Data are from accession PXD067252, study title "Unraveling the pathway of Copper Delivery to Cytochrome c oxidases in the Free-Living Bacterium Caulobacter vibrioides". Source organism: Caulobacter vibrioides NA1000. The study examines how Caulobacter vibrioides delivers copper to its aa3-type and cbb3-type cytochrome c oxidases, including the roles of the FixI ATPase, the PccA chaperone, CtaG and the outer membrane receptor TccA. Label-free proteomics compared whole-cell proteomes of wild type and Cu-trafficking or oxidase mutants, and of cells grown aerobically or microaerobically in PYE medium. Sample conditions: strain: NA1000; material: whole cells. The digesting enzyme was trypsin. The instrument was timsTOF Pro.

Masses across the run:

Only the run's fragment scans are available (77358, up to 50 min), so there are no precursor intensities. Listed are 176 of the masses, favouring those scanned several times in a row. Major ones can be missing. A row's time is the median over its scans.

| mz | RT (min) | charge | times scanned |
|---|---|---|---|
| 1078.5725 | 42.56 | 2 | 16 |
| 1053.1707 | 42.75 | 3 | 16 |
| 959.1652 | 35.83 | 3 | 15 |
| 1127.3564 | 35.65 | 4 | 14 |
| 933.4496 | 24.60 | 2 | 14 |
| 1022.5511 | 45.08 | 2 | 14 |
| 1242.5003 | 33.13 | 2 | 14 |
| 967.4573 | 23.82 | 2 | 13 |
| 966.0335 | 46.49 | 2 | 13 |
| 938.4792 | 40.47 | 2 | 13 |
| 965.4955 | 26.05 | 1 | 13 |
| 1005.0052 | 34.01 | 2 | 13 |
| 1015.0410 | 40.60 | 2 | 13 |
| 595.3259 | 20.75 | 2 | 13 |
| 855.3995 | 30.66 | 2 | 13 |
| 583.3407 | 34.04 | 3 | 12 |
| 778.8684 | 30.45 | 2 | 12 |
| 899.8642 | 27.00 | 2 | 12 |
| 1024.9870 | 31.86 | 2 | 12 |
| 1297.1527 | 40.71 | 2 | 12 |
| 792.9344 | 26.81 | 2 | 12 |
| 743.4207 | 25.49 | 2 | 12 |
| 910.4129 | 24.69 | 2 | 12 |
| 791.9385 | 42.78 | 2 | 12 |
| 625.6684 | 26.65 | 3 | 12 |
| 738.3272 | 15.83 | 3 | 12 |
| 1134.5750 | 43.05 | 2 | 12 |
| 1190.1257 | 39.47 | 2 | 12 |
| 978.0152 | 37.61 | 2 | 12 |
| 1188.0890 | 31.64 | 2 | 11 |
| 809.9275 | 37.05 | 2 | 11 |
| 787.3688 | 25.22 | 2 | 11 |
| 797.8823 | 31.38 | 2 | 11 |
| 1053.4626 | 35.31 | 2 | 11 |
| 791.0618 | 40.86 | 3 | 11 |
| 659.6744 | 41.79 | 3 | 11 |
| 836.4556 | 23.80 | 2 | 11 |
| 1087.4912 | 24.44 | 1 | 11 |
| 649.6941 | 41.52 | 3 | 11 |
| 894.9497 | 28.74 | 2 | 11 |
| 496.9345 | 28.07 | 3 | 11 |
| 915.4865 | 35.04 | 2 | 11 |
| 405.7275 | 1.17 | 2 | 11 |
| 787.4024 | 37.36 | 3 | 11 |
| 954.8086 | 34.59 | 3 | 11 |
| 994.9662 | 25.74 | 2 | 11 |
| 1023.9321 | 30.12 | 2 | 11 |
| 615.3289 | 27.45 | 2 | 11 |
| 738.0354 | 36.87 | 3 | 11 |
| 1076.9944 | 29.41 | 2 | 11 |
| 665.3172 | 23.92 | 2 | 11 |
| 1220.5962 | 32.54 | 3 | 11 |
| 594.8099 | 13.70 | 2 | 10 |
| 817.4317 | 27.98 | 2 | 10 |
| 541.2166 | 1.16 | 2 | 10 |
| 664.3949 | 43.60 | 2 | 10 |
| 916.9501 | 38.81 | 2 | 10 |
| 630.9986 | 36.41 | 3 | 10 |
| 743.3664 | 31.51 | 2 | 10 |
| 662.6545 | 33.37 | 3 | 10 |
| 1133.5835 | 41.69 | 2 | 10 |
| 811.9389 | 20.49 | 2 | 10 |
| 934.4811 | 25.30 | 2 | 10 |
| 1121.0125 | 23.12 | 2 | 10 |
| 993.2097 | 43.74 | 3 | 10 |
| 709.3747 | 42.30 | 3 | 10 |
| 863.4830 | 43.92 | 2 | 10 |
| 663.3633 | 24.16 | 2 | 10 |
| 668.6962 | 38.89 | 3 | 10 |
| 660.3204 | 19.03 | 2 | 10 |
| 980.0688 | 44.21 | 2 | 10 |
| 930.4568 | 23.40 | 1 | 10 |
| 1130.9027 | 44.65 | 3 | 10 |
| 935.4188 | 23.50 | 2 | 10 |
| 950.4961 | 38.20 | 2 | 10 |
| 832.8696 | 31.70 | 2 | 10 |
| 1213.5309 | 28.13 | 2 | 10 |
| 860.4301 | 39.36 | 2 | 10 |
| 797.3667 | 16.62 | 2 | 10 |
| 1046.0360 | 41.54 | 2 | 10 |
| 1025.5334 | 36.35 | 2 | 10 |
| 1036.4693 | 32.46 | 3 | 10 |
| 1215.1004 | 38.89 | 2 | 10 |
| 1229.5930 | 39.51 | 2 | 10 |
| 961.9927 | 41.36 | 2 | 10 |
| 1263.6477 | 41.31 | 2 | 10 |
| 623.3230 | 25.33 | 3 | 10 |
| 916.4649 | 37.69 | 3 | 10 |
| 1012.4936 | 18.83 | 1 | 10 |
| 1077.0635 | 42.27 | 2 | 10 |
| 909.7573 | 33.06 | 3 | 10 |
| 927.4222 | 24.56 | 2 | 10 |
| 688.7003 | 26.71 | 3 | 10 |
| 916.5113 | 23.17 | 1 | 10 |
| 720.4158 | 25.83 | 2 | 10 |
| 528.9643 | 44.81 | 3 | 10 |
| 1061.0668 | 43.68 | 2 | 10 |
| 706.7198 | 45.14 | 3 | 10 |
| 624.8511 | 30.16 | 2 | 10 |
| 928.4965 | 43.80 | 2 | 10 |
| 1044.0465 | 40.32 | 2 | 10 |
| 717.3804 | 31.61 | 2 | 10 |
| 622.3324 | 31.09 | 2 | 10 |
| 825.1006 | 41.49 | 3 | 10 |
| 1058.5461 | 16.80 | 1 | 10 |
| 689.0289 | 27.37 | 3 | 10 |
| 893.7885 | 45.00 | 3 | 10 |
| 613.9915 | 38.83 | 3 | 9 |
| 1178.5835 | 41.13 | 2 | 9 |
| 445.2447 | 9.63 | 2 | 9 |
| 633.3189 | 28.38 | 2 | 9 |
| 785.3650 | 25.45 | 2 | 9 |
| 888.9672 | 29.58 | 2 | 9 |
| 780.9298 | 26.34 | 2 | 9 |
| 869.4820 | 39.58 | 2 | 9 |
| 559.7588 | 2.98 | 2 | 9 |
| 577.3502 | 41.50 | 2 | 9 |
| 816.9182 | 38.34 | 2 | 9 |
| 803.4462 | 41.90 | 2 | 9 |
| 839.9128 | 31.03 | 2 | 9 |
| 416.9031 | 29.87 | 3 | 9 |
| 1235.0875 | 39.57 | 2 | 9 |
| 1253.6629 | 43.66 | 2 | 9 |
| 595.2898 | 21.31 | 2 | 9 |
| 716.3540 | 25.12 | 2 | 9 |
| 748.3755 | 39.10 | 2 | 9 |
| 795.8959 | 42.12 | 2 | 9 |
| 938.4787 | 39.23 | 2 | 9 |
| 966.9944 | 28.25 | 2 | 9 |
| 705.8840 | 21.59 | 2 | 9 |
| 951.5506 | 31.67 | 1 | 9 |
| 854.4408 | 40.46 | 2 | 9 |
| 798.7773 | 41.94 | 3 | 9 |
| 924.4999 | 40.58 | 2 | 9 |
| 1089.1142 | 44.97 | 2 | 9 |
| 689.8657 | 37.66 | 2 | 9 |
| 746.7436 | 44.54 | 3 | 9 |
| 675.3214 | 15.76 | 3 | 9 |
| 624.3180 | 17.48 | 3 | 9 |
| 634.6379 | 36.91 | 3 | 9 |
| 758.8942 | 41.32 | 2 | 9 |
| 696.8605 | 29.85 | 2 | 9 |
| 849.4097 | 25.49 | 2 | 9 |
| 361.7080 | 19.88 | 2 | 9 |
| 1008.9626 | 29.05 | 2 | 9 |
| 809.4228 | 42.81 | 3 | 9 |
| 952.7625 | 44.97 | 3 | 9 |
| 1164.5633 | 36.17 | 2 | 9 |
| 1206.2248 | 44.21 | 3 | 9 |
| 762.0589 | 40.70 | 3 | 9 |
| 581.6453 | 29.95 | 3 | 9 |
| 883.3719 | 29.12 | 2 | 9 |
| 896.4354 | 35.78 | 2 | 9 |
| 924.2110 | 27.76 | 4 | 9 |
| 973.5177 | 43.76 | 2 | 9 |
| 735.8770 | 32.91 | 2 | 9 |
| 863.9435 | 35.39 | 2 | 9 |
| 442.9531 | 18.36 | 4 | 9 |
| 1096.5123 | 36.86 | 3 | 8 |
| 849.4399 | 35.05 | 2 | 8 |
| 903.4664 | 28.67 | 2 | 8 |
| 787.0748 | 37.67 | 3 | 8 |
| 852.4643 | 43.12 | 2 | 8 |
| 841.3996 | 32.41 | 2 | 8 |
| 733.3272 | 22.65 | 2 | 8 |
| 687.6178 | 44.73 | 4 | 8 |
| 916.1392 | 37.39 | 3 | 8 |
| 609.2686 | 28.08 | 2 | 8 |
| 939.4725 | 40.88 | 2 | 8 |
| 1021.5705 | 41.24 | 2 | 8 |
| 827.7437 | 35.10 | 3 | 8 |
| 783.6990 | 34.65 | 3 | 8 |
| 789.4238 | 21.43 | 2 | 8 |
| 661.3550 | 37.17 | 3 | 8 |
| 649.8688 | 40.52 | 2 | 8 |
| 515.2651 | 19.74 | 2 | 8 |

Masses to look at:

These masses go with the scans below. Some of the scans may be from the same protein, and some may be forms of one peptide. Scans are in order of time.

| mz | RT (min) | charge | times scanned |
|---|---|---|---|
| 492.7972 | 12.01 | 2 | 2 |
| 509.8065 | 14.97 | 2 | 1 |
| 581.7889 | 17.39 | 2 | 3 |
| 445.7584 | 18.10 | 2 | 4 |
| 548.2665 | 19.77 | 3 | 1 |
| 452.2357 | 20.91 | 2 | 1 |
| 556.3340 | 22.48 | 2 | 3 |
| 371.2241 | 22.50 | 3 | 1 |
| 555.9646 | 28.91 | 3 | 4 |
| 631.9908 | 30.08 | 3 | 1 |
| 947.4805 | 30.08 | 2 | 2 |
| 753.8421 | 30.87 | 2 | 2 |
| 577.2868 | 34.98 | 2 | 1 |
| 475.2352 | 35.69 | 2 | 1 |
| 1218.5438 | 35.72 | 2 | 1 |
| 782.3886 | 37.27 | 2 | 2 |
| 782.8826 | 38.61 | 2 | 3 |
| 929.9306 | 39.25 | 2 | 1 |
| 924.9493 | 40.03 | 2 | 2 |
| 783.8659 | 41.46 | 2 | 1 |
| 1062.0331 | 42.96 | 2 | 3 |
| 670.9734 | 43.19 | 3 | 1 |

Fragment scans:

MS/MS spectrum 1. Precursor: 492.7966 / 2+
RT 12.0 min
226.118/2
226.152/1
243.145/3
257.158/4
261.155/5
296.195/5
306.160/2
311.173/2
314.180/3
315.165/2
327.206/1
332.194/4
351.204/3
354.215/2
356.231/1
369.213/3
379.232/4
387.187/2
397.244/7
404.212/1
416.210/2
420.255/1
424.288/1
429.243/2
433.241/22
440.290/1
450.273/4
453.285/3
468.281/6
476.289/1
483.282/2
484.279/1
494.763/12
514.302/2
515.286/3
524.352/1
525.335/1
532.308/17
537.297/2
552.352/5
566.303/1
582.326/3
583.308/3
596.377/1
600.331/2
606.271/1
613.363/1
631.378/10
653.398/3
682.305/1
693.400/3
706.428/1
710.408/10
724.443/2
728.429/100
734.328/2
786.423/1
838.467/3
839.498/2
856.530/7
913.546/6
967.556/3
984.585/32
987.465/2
Rank 1: AGKPVVTANK (high)
Peak labels: 728.43 y7, 984.59 p, 433.24 y4, 532.31 y5, 710.41 y7-H2O, 631.38 y6, 397.24 internal-PVVT, 856.53 y8, 913.55 y9, 468.28 internal-PVVTA, 261.16 y2, 296.20 internal-PVV, 552.35 b6, 332.19 y3, 257.16 b3, 453.29 b5, 314.18 y3-H2O, 582.33 internal-PVVTAN, 838.47 b9, 653.40 b7, 515.29 y5-NH3, 243.15 y2-H2O, 315.17 y3-NH3, 354.22 b4, 416.21 y4-NH3, 839.50 y8-NH3, 514.30 y5-H2O, 724.44 b8, 420.26 y8-NH3²⁺, 524.35 a6, 613.36 y6-H2O, 484.28 p-NH3²⁺, 706.43 b8-H2O, 327.21 b7²⁺

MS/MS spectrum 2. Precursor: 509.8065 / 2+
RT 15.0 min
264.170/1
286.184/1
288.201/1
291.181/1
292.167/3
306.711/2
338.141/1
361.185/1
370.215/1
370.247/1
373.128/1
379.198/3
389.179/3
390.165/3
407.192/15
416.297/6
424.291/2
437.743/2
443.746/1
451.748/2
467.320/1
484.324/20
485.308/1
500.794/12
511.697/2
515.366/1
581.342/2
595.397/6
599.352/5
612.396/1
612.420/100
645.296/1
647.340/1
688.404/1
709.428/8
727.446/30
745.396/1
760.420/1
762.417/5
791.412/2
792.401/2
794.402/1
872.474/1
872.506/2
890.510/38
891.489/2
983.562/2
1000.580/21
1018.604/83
Rank 1: KYDPVIRK (high)
Peak labels: 612.42 y5, 1018.60 p, 890.51 y7, 727.45 y6, 407.19 b3, 416.30 y3, 595.40 y5-NH3, 389.18 b3-H2O, 390.17 b3-NH3, 379.20 a3, 292.17 b2, 306.71 y5²⁺, 872.51 b7, 286.18 y2-NH3, 515.37 y4, 264.17 a2

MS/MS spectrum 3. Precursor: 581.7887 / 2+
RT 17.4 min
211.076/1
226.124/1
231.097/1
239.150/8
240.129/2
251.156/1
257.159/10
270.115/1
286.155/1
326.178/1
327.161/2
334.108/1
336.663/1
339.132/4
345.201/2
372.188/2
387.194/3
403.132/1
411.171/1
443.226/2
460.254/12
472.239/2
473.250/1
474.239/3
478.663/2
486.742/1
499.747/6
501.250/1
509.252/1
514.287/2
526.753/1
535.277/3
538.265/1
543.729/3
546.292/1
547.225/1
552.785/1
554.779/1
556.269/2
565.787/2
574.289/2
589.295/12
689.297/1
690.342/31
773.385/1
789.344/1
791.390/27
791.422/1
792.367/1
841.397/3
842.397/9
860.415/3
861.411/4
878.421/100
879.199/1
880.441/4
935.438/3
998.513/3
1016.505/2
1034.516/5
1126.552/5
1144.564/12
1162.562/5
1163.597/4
Rank 1: GAGVSTTEGEVR (high)
Peak labels: 878.42 y8, 690.34 y6, 791.39 y7, 589.30 y5, 460.25 y4, 257.16 y2-NH3, 1034.52 y10, 860.42 y8-H2O, 387.19 y7-H2O²⁺, 372.19 b5, 574.29 b7, 443.23 y4-NH3, 1016.51 y10-H2O, 556.27 b7-H2O, 231.10 internal-TE, 773.39 y7-H2O, 509.25 y10-NH3²⁺, 546.29 a7

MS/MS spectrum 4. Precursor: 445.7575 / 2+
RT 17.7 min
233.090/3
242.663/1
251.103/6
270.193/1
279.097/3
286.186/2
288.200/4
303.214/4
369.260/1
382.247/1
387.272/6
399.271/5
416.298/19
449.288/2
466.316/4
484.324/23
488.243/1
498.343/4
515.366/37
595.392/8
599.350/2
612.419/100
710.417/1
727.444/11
Relative to scan 2, the neutral mass is about 128.10 Da lighter. Shared peaks include scan 2's y3, y4, y5 and y6. Moved by the same mass: scan 2's b3 to 279.10 (b2 here).
Rank 1: YDPVIRK (high)
Peak labels: 612.42 y5, 515.37 y4, 416.30 y3, 727.44 y6, 595.39 y5-NH3, 251.10 a2, 399.27 y3-NH3, 498.34 y4-NH3, 303.21 y2, 466.32 internal-PVIR, 279.10 b2, 286.19 y2-NH3, 369.26 internal-VIR, 710.42 y6-NH3, 270.19 internal-IR

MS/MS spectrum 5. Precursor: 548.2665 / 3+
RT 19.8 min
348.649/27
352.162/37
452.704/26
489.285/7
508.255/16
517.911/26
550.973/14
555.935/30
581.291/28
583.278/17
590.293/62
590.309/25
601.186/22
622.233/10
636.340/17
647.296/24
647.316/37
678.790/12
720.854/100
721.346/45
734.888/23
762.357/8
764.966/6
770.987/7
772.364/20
Rank 1: TTFDEREQGFERK (medium)
Peak labels: 720.85 y11²⁺, 647.32 y10²⁺, 581.29 y9-NH3²⁺, 636.34 y5, 762.36 y12-H2O²⁺

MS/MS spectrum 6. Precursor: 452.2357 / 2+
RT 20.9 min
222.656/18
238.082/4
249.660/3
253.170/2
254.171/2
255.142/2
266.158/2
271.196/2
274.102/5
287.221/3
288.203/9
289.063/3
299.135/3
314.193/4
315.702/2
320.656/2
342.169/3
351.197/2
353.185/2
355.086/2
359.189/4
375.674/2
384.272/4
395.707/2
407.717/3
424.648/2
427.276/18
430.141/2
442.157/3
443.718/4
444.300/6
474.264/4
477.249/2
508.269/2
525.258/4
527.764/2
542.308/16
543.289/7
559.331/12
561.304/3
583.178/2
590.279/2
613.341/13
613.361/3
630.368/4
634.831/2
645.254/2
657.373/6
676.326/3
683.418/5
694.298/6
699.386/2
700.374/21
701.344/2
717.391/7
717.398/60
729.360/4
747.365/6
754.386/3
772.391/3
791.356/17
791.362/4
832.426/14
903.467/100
Rank 1: unassigned

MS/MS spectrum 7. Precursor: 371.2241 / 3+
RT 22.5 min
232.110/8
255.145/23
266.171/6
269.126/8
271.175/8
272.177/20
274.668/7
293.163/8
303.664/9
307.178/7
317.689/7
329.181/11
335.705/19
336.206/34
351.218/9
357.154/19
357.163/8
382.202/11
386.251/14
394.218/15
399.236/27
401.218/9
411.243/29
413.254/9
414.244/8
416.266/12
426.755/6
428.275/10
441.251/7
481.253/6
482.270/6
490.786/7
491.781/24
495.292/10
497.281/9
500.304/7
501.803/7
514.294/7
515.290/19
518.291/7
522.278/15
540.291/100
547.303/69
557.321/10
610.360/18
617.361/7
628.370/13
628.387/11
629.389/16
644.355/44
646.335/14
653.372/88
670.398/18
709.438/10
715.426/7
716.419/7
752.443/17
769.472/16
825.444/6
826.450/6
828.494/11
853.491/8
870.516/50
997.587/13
Rank 1: LQTVLERPR (high)
Peak labels: 540.29 y4-NH3, 653.37 y5-NH3, 870.52 y7, 411.24 y3-NH3, 399.24 internal-LER, 255.15 y2-NH3, 272.18 y2, 335.71 y5²⁺, 670.40 y5, 752.44 y6-NH3, 769.47 y6, 329.18 internal-QTV, 428.28 y3, 557.32 y4, 853.49 y7-NH3, 490.79 y8-H2O²⁺, 426.76 y7-H2O²⁺

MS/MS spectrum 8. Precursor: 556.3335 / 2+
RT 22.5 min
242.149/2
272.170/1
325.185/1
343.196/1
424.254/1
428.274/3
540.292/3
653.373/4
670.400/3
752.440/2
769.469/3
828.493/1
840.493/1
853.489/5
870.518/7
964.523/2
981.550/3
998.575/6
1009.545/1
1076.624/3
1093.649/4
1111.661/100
The same neutral mass as scan 7, in a different charge state and at about the same time. Shared peaks include that scan's y2, y3, y5, y6 and y7.
Rank 1: LQTVLERPR (high)
Peak labels: 1111.66 p, 870.52 y7, 998.58 y8, 853.49 y7-NH3, 653.37 y5-NH3, 981.55 y8-NH3, 428.27 y3, 540.29 y4-NH3, 670.40 y5, 769.47 y6, 752.44 y6-NH3, 242.15 b2, 343.20 b3, 325.19 b3-H2O, 424.25 b4-H2O, 840.49 b7, 272.17 y2

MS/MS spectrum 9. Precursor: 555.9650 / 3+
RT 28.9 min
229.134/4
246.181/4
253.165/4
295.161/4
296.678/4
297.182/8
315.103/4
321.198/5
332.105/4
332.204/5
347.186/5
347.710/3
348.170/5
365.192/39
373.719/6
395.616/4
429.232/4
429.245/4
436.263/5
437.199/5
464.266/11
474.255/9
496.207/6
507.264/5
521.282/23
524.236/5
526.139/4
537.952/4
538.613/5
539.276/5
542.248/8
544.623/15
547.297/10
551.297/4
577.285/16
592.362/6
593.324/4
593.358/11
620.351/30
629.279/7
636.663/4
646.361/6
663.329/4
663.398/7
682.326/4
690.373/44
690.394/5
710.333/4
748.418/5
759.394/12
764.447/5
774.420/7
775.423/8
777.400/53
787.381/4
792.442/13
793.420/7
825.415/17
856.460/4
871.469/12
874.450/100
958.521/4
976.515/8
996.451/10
Rank 1: LNHVGVATPSIDESVK (high)
Peak labels: 874.45 y8, 777.40 y7, 690.37 y6, 365.19 b3, 620.35 b6, 521.28 b5, 577.29 y5, 792.44 b8, 871.47 b9-H2O, 759.39 y7-H2O, 464.27 b4, 542.25 internal-PSIDE, 775.42 b8-NH3, 976.52 b10, 774.42 b8-H2O, 629.28 internal-PSIDES, 764.45 a8, 348.17 b3-NH3, 347.19 b3-H2O, 246.18 y2, 958.52 b10-H2O

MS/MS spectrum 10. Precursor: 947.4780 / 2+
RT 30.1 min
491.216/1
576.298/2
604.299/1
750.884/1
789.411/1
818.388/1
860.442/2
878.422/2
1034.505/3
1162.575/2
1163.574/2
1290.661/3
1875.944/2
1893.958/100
Rank 1: VFEDLKGAGVSTTEGEVR (fairly high)
Peak labels: 1893.96 p, 1290.66 y13, 1034.51 y10, 878.42 y8, 1163.57 y12 13C, 576.30 a5, 860.44 b8, 1162.58 y12, 491.22 b4, 789.41 b7, 750.88 y15-H2O²⁺, 604.30 b5

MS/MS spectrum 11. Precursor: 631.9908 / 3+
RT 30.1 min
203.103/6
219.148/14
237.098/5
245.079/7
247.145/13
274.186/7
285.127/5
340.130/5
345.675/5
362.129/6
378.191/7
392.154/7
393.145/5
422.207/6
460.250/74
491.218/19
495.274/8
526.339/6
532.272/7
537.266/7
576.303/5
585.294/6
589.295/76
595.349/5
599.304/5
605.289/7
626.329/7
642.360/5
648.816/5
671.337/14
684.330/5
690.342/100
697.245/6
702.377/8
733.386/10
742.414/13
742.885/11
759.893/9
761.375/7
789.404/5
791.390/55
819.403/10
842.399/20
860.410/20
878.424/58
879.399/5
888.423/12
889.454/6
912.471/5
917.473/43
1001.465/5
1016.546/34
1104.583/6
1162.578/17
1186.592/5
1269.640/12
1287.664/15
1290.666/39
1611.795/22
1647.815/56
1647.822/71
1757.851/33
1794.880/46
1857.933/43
Same neutral mass as scan 10, in a different charge state and at about the same time. The peaks in common include that scan's b4, b7, y8, y12 and y13.
Rank 1: VFEDLKGAGVSTTEGEVR (high)
Peak labels: 690.34 y6, 589.30 y5, 460.25 y4, 878.42 y8, 1647.82 y16, 791.39 y7, 1794.88 y17, 917.47 b9, 1290.67 y13, 1016.55 b10, 491.22 b4, 1162.58 y12, 1287.66 b13-H2O, 219.15 a2, 247.15 b2, 759.89 y15²⁺, 702.38 y14²⁺, 245.08 internal-ED, 274.19 y2, 203.10 internal-TT, 345.68 y6²⁺, 789.40 b7

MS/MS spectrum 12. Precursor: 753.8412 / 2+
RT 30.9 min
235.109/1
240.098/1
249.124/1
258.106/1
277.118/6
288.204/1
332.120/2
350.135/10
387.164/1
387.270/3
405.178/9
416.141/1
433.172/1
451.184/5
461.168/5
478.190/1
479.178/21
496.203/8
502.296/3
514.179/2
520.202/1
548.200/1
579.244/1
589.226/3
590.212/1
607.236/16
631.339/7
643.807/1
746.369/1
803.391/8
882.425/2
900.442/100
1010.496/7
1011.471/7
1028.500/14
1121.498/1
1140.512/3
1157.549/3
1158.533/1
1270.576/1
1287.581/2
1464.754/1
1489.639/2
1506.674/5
Rank 1: SDFEQPGDEDVLR (high)
Peak labels: 900.44 y8, 479.18 b4, 607.24 b5, 1028.50 y9, 350.14 b3, 405.18 internal-FEQ, 803.39 y7, 1010.50 y9-H2O, 631.34 y5, 1011.47 y9-NH3, 277.12 internal-FE, 451.18 a4, 461.17 b4-H2O, 1506.67 p, 502.30 y4, 589.23 b5-H2O, 1157.55 y10, 1140.51 y10-NH3, 387.27 y3, 1287.58 y11-NH3, 514.18 internal-PGDED, 882.43 y8-H2O, 258.11 internal-EQ, 520.20 internal-DFEQ, 387.16 internal-FEQ-H2O, 643.81 y11-H2O²⁺, 288.20 y2, 240.10 internal-EQ-H2O, 590.21 b5-NH3, 579.24 a5, 249.12 internal-FE-CO, 746.37 y6

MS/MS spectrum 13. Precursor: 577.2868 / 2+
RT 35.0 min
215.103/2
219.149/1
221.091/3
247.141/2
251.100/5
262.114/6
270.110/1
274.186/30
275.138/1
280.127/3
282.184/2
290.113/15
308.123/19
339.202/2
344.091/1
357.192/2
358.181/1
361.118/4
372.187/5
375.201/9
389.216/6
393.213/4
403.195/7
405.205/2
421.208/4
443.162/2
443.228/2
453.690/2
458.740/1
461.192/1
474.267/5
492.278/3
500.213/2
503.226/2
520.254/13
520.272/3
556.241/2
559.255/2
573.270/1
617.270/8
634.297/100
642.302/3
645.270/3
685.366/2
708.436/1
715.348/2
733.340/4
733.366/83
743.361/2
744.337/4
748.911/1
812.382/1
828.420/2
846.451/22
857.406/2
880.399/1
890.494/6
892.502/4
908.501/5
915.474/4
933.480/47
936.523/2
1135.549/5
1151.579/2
Rank 1: no confident match

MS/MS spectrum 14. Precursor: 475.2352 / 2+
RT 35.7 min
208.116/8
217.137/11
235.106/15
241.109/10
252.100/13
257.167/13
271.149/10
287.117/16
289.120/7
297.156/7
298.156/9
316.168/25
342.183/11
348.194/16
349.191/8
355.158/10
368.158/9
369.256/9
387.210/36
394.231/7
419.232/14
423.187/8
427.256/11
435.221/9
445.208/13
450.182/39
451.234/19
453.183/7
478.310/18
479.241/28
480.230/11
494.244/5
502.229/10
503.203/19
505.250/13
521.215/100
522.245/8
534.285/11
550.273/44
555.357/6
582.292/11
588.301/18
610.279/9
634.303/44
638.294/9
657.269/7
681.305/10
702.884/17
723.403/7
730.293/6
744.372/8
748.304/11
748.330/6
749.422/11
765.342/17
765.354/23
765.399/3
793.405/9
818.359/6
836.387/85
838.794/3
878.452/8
Rank 1: no reliable match

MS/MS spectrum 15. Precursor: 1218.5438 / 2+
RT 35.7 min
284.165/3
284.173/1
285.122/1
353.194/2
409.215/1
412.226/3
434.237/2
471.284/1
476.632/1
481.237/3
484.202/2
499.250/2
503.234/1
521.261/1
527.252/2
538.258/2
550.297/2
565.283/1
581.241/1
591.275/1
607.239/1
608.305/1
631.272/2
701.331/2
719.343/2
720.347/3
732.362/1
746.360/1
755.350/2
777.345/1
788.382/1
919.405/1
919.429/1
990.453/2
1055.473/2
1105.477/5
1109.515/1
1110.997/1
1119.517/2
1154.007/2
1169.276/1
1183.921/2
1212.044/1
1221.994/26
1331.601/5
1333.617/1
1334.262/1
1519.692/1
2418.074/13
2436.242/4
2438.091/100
Rank 1: EAQGLGYAEADPTMDVGGFDAGHK (fairly high)
Peak labels: 1331.60 y13, 1105.48 b11, 412.23 y4, 481.24 b5-H2O, 527.25 y5, 499.25 b5, 990.45 b10, 701.33 b7-H2O, 538.26 b6-H2O, 719.34 b7, 1154.01 y23²⁺, 788.38 y8, 919.41 b9, 1109.52 y22-H2O²⁺, 284.17 y2

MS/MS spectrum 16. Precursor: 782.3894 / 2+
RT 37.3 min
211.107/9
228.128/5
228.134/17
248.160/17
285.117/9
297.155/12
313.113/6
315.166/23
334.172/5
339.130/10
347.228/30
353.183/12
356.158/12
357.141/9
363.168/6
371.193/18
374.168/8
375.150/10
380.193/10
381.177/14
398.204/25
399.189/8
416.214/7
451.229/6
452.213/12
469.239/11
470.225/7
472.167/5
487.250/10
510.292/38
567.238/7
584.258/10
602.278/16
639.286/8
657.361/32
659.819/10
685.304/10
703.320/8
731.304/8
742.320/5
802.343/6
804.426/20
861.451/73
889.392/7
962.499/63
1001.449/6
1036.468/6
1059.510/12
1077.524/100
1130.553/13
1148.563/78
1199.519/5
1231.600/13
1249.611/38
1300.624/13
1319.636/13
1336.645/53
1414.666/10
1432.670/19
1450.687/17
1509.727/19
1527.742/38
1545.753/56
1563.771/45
Rank 1: LNSTADTGFFYVTK (high)
Peak labels: 1077.52 y9, 1148.56 y10, 861.45 y7, 962.50 y8, 1336.65 y12, 1563.77 p, 1249.61 y11, 510.29 y4, 657.36 y5, 347.23 y3, 398.20 b4-H2O, 315.17 b3, 804.43 y6, 1432.67 y13-H2O, 248.16 y2, 228.13 b2, 1450.69 y13, 602.28 b6, 1231.60 y11-H2O, 1130.55 y10-H2O, 1059.51 y9-H2O, 297.16 b3-H2O, 469.24 b5-H2O, 659.82 y12-H2O²⁺, 487.25 b5, 375.15 internal-STAD, 211.11 b2-NH3, 374.17 internal-NSTA, 399.19 b4-NH3, 703.32 b7, 470.23 b5-NH3, 416.21 b4, 1036.47 b10-H2O

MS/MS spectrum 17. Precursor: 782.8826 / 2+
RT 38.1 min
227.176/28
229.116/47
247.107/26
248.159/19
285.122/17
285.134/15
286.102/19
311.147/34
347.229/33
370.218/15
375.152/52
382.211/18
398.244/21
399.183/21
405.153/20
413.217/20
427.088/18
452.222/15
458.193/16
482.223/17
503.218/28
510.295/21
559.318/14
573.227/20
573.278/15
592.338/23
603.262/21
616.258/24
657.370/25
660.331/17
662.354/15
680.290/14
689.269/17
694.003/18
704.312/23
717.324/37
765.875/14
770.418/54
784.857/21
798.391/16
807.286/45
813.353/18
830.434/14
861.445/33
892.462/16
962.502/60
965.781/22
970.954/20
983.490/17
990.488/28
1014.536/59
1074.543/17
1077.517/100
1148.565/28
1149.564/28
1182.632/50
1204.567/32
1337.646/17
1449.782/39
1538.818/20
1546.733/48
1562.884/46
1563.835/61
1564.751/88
Compared with scan 16, this peptide measures about 0.99 Da heavier. Shared peaks include that scan's y2, y3, y4, y5, y7, y8, y9 and y10. Shifted by that mass: scan 16's b2 to 229.12, b6 to 603.26, b7 to 704.31.
Rank 1: LN(deam)STADTGFFYVTK (high)
Peak labels: 1077.52 y9, 1564.75 p, 962.50 y8, 375.15 internal-N(deam)STA, 229.12 b2, 717.32 y13-H2O²⁺, 861.45 y7, 347.23 y3, 1149.56 y10 13C, 1148.57 y10, 657.37 y5, 704.31 b7, 603.26 b6, 399.18 b4-H2O, 510.30 y4, 248.16 y2

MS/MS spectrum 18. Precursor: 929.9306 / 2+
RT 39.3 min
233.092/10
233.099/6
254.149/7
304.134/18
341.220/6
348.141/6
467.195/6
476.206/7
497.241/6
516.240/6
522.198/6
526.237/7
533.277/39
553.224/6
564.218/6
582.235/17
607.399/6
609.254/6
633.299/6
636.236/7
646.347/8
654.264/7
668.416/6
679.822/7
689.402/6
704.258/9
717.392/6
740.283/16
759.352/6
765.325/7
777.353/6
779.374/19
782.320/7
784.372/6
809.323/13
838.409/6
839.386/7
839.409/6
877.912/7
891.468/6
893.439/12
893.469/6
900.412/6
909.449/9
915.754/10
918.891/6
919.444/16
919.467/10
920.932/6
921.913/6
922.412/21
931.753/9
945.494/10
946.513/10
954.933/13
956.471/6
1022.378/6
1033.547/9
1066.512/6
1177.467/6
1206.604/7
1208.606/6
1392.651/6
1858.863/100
Rank 1: TMAYDASSLSDAISEAAR (high)
Peak labels: 533.28 y5, 922.41 b9-H2O, 304.13 b3, 740.28 b7, 919.44 y9, 809.32 b8-H2O, 233.09 b2, 646.35 y6, 1206.60 y12, 717.39 y7, 920.93 p-H2O²⁺, 1392.65 y14, 516.24 y5-NH3, 564.22 b5-H2O, 467.20 b4

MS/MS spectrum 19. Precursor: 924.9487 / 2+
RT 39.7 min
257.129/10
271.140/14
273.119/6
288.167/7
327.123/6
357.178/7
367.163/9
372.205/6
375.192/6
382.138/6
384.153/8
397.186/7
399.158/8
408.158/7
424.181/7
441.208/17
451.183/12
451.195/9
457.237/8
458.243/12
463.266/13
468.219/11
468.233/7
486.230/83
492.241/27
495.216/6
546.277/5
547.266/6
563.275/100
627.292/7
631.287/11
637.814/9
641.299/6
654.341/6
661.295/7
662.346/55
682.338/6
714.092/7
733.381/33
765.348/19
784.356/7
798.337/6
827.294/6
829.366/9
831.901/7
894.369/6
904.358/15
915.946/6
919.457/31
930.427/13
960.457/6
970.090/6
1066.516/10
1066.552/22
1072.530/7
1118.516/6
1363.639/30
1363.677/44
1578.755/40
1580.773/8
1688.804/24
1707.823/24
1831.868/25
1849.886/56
Rank 1: AAQQSPAEFWAVATSER (high)
Peak labels: 563.28 y5, 486.23 b5, 662.35 y6, 1363.68 y12, 1578.76 y14, 733.38 y7, 919.46 y8, 492.24 y4, 1688.80 y15-H2O, 765.35 b8-H2O, 441.21 internal-QQSP, 271.14 b3, 930.43 b9, 468.22 b5-H2O, 631.29 internal-PAEFW, 1066.52 y9, 915.95 p-H2O²⁺, 682.34 y12²⁺

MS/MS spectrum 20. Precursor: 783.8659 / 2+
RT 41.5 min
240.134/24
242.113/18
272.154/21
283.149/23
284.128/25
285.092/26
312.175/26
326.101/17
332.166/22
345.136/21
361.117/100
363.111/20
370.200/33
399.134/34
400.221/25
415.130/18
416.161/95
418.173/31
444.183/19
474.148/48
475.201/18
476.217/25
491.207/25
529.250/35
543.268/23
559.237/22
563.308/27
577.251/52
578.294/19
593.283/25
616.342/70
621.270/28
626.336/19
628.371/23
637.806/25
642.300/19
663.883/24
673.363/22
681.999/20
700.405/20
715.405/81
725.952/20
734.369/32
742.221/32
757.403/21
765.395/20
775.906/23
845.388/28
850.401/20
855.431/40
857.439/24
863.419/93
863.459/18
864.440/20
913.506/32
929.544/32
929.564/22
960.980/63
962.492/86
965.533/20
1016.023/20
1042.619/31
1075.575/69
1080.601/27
Rank 1: DMGGMLVELM(ox)ETPK (fairly high)
Peak labels: 361.12 b4, 863.42 y7, 962.49 y8, 1075.58 y9, 474.15 b5-H2O, 734.37 y6

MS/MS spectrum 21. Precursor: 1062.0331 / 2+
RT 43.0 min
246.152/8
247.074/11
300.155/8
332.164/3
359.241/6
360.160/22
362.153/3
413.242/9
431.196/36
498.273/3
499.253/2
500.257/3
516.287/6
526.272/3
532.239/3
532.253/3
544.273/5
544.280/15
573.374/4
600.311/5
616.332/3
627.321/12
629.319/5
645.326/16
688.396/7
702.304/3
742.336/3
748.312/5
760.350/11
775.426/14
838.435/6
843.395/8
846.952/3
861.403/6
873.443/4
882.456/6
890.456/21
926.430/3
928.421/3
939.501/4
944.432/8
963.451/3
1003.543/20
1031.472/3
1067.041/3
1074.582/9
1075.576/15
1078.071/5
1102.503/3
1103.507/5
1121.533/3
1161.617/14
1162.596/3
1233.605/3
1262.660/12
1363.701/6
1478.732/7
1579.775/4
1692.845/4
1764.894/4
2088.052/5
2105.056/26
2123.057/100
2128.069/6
Rank 1: MDLALTDTTSALDSDTLIAR (high)
Peak labels: 2123.06 p, 431.20 b4, 360.16 b3, 890.46 y8, 1003.54 y9, 645.33 b6, 544.28 b5, 1161.62 y11, 775.43 y7, 627.32 b6-H2O, 1262.66 y12, 760.35 b7, 247.07 b2, 413.24 internal-DLAL, 1074.58 y10, 246.15 y2, 843.40 b8-H2O, 300.16 internal-DLA, 944.43 b9-H2O, 688.40 y6, 1478.73 y14, 1363.70 y13, 882.46 y17²⁺, 516.29 a5, 861.40 b8, 838.44 y16-NH3²⁺, 359.24 y3, 573.37 y5, 1579.78 y15, 873.44 y8-NH3, 1692.85 y16, 332.16 a3, 1031.47 b10-H2O, 742.34 b7-H2O, 1102.50 b11-H2O, 846.95 y16²⁺, 1233.61 b12, 526.27 b5-H2O

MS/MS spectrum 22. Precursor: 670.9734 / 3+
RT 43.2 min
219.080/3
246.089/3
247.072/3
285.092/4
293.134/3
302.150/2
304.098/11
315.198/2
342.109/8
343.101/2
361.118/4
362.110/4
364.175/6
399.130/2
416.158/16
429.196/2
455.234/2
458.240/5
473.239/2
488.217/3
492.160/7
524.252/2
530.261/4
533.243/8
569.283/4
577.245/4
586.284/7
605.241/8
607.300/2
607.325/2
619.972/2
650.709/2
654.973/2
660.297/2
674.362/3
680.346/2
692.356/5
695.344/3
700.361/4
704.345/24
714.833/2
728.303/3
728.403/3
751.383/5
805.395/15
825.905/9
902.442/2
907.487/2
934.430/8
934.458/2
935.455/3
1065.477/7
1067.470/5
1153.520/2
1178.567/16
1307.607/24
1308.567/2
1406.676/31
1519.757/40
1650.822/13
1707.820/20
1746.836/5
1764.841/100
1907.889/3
Relative to scan 20, this peptide measures about 444.18 Da heavier. Shared peaks include that scan's b4. Moved by the same mass: scan 20's y6 to 1178.57 (y10 here), y7 to 1307.61 (y11 here), y8 to 1406.68 (y12 here), y9 to 1519.76 (y13 here).
Rank 1: DMGGMLVELMETPKDAHH (high)
Peak labels: 1764.84 y16, 1519.76 y13, 1406.68 y12, 704.35 y6, 1307.61 y11, 1707.82 y15, 1178.57 y10, 805.40 y7, 1650.82 y14, 304.10 b3, 825.91 y14²⁺, 605.24 b6, 934.43 y8, 533.24 y9²⁺, 1065.48 y9, 492.16 b5, 364.18 y3, 1746.84 y16-H2O, 751.38 y13-H2O²⁺, 577.25 a6, 361.12 b4, 247.07 b2, 219.08 a2, 293.13 y2, 246.09 internal-MGG, 343.10 b4-H2O, 607.30 y5

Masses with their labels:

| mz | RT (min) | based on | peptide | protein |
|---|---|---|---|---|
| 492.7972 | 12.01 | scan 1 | AGKPVVTANK | Homoserine dehydrogenase (A0A0H3C7Y3) |
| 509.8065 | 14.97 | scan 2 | KYDPVIRK | rpmG |
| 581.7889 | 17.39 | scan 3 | GAGVSTTEGEVR | DUF1476 domain-containing protein (A0A0H3CAW0) |
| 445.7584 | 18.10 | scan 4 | YDPVIRK | rpmG |
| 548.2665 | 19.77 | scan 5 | TTFDEREQGFERK (uncertain) | DUF1476 domain-containing protein (A0A0H3CAW0), if the peptide is right |
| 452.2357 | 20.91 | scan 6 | unlabelled | - |
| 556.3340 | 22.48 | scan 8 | LQTVLERPR | Homoserine dehydrogenase (A0A0H3C7Y3) |
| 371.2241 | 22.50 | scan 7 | LQTVLERPR | Homoserine dehydrogenase (A0A0H3C7Y3) |
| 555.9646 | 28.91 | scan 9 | LNHVGVATPSIDESVK | Methylmalonyl CoA epimerase (A0A0H3C7Z1) |
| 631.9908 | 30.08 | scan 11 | VFEDLKGAGVSTTEGEVR | DUF1476 domain-containing protein (A0A0H3CAW0) |
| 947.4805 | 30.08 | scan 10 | VFEDLKGAGVSTTEGEVR | DUF1476 domain-containing protein (A0A0H3CAW0) |
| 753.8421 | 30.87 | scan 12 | SDFEQPGDEDVLR | DUF1476 domain-containing protein (A0A0H3CAW0) |
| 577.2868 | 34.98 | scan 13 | unlabelled | - |
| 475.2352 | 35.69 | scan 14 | unlabelled | - |
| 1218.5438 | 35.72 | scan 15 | EAQGLGYAEADPTMDVGGFDAGHK | Homoserine dehydrogenase (A0A0H3C7Y3) |
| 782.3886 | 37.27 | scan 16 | LNSTADTGFFYVTK | rpmG |
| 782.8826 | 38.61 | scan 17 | LN(deam)STADTGFFYVTK | rpmG |
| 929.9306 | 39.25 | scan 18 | TMAYDASSLSDAISEAAR | methylated-DNA--[protein]-cysteine S-methyltransferase (A0A0H3CEI2) |
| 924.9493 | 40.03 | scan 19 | AAQQSPAEFWAVATSER | Sulfate transport system permease protein CysT (A0A0H3C9Z3) |
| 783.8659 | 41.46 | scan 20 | DMGGMLVELM(ox)ETPK | Methylmalonyl CoA epimerase (A0A0H3C7Z1) |
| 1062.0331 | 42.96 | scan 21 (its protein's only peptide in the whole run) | MDLALTDTTSALDSDTLIAR | mnmA (rests on one peptide) |
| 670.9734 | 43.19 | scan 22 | DMGGMLVELMETPKDAHH | Methylmalonyl CoA epimerase (A0A0H3C7Z1) |

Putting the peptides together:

- Scans 1, 7, 8 and 15: 3 peptides of Homoserine dehydrogenase (CCNA_01447, A0A0H3C7Y3). These scans cover residues 97-106, 183-206 and 414-422 of its 429 residues.
- Scans 2, 4, 16 and 17: 3 peptides of Large ribosomal subunit protein bL33 (rpmG, B8GZL9). These scans cover residues 11-24 and 38-45 of its 55 residues.
- Scans 3, 10, 11 and 12: 3 peptides of DUF1476 domain-containing protein (CCNA_02575, A0A0H3CAW0). These scans cover residues 56-68 and 70-87 of its 104 residues. Scan 5 may belong here too.
- Scans 9, 20 and 22: 3 peptides of Methylmalonyl CoA epimerase (CCNA_02011, A0A0H3C7Z1). These scans cover residues 5-20 and 122-139 of its 139 residues.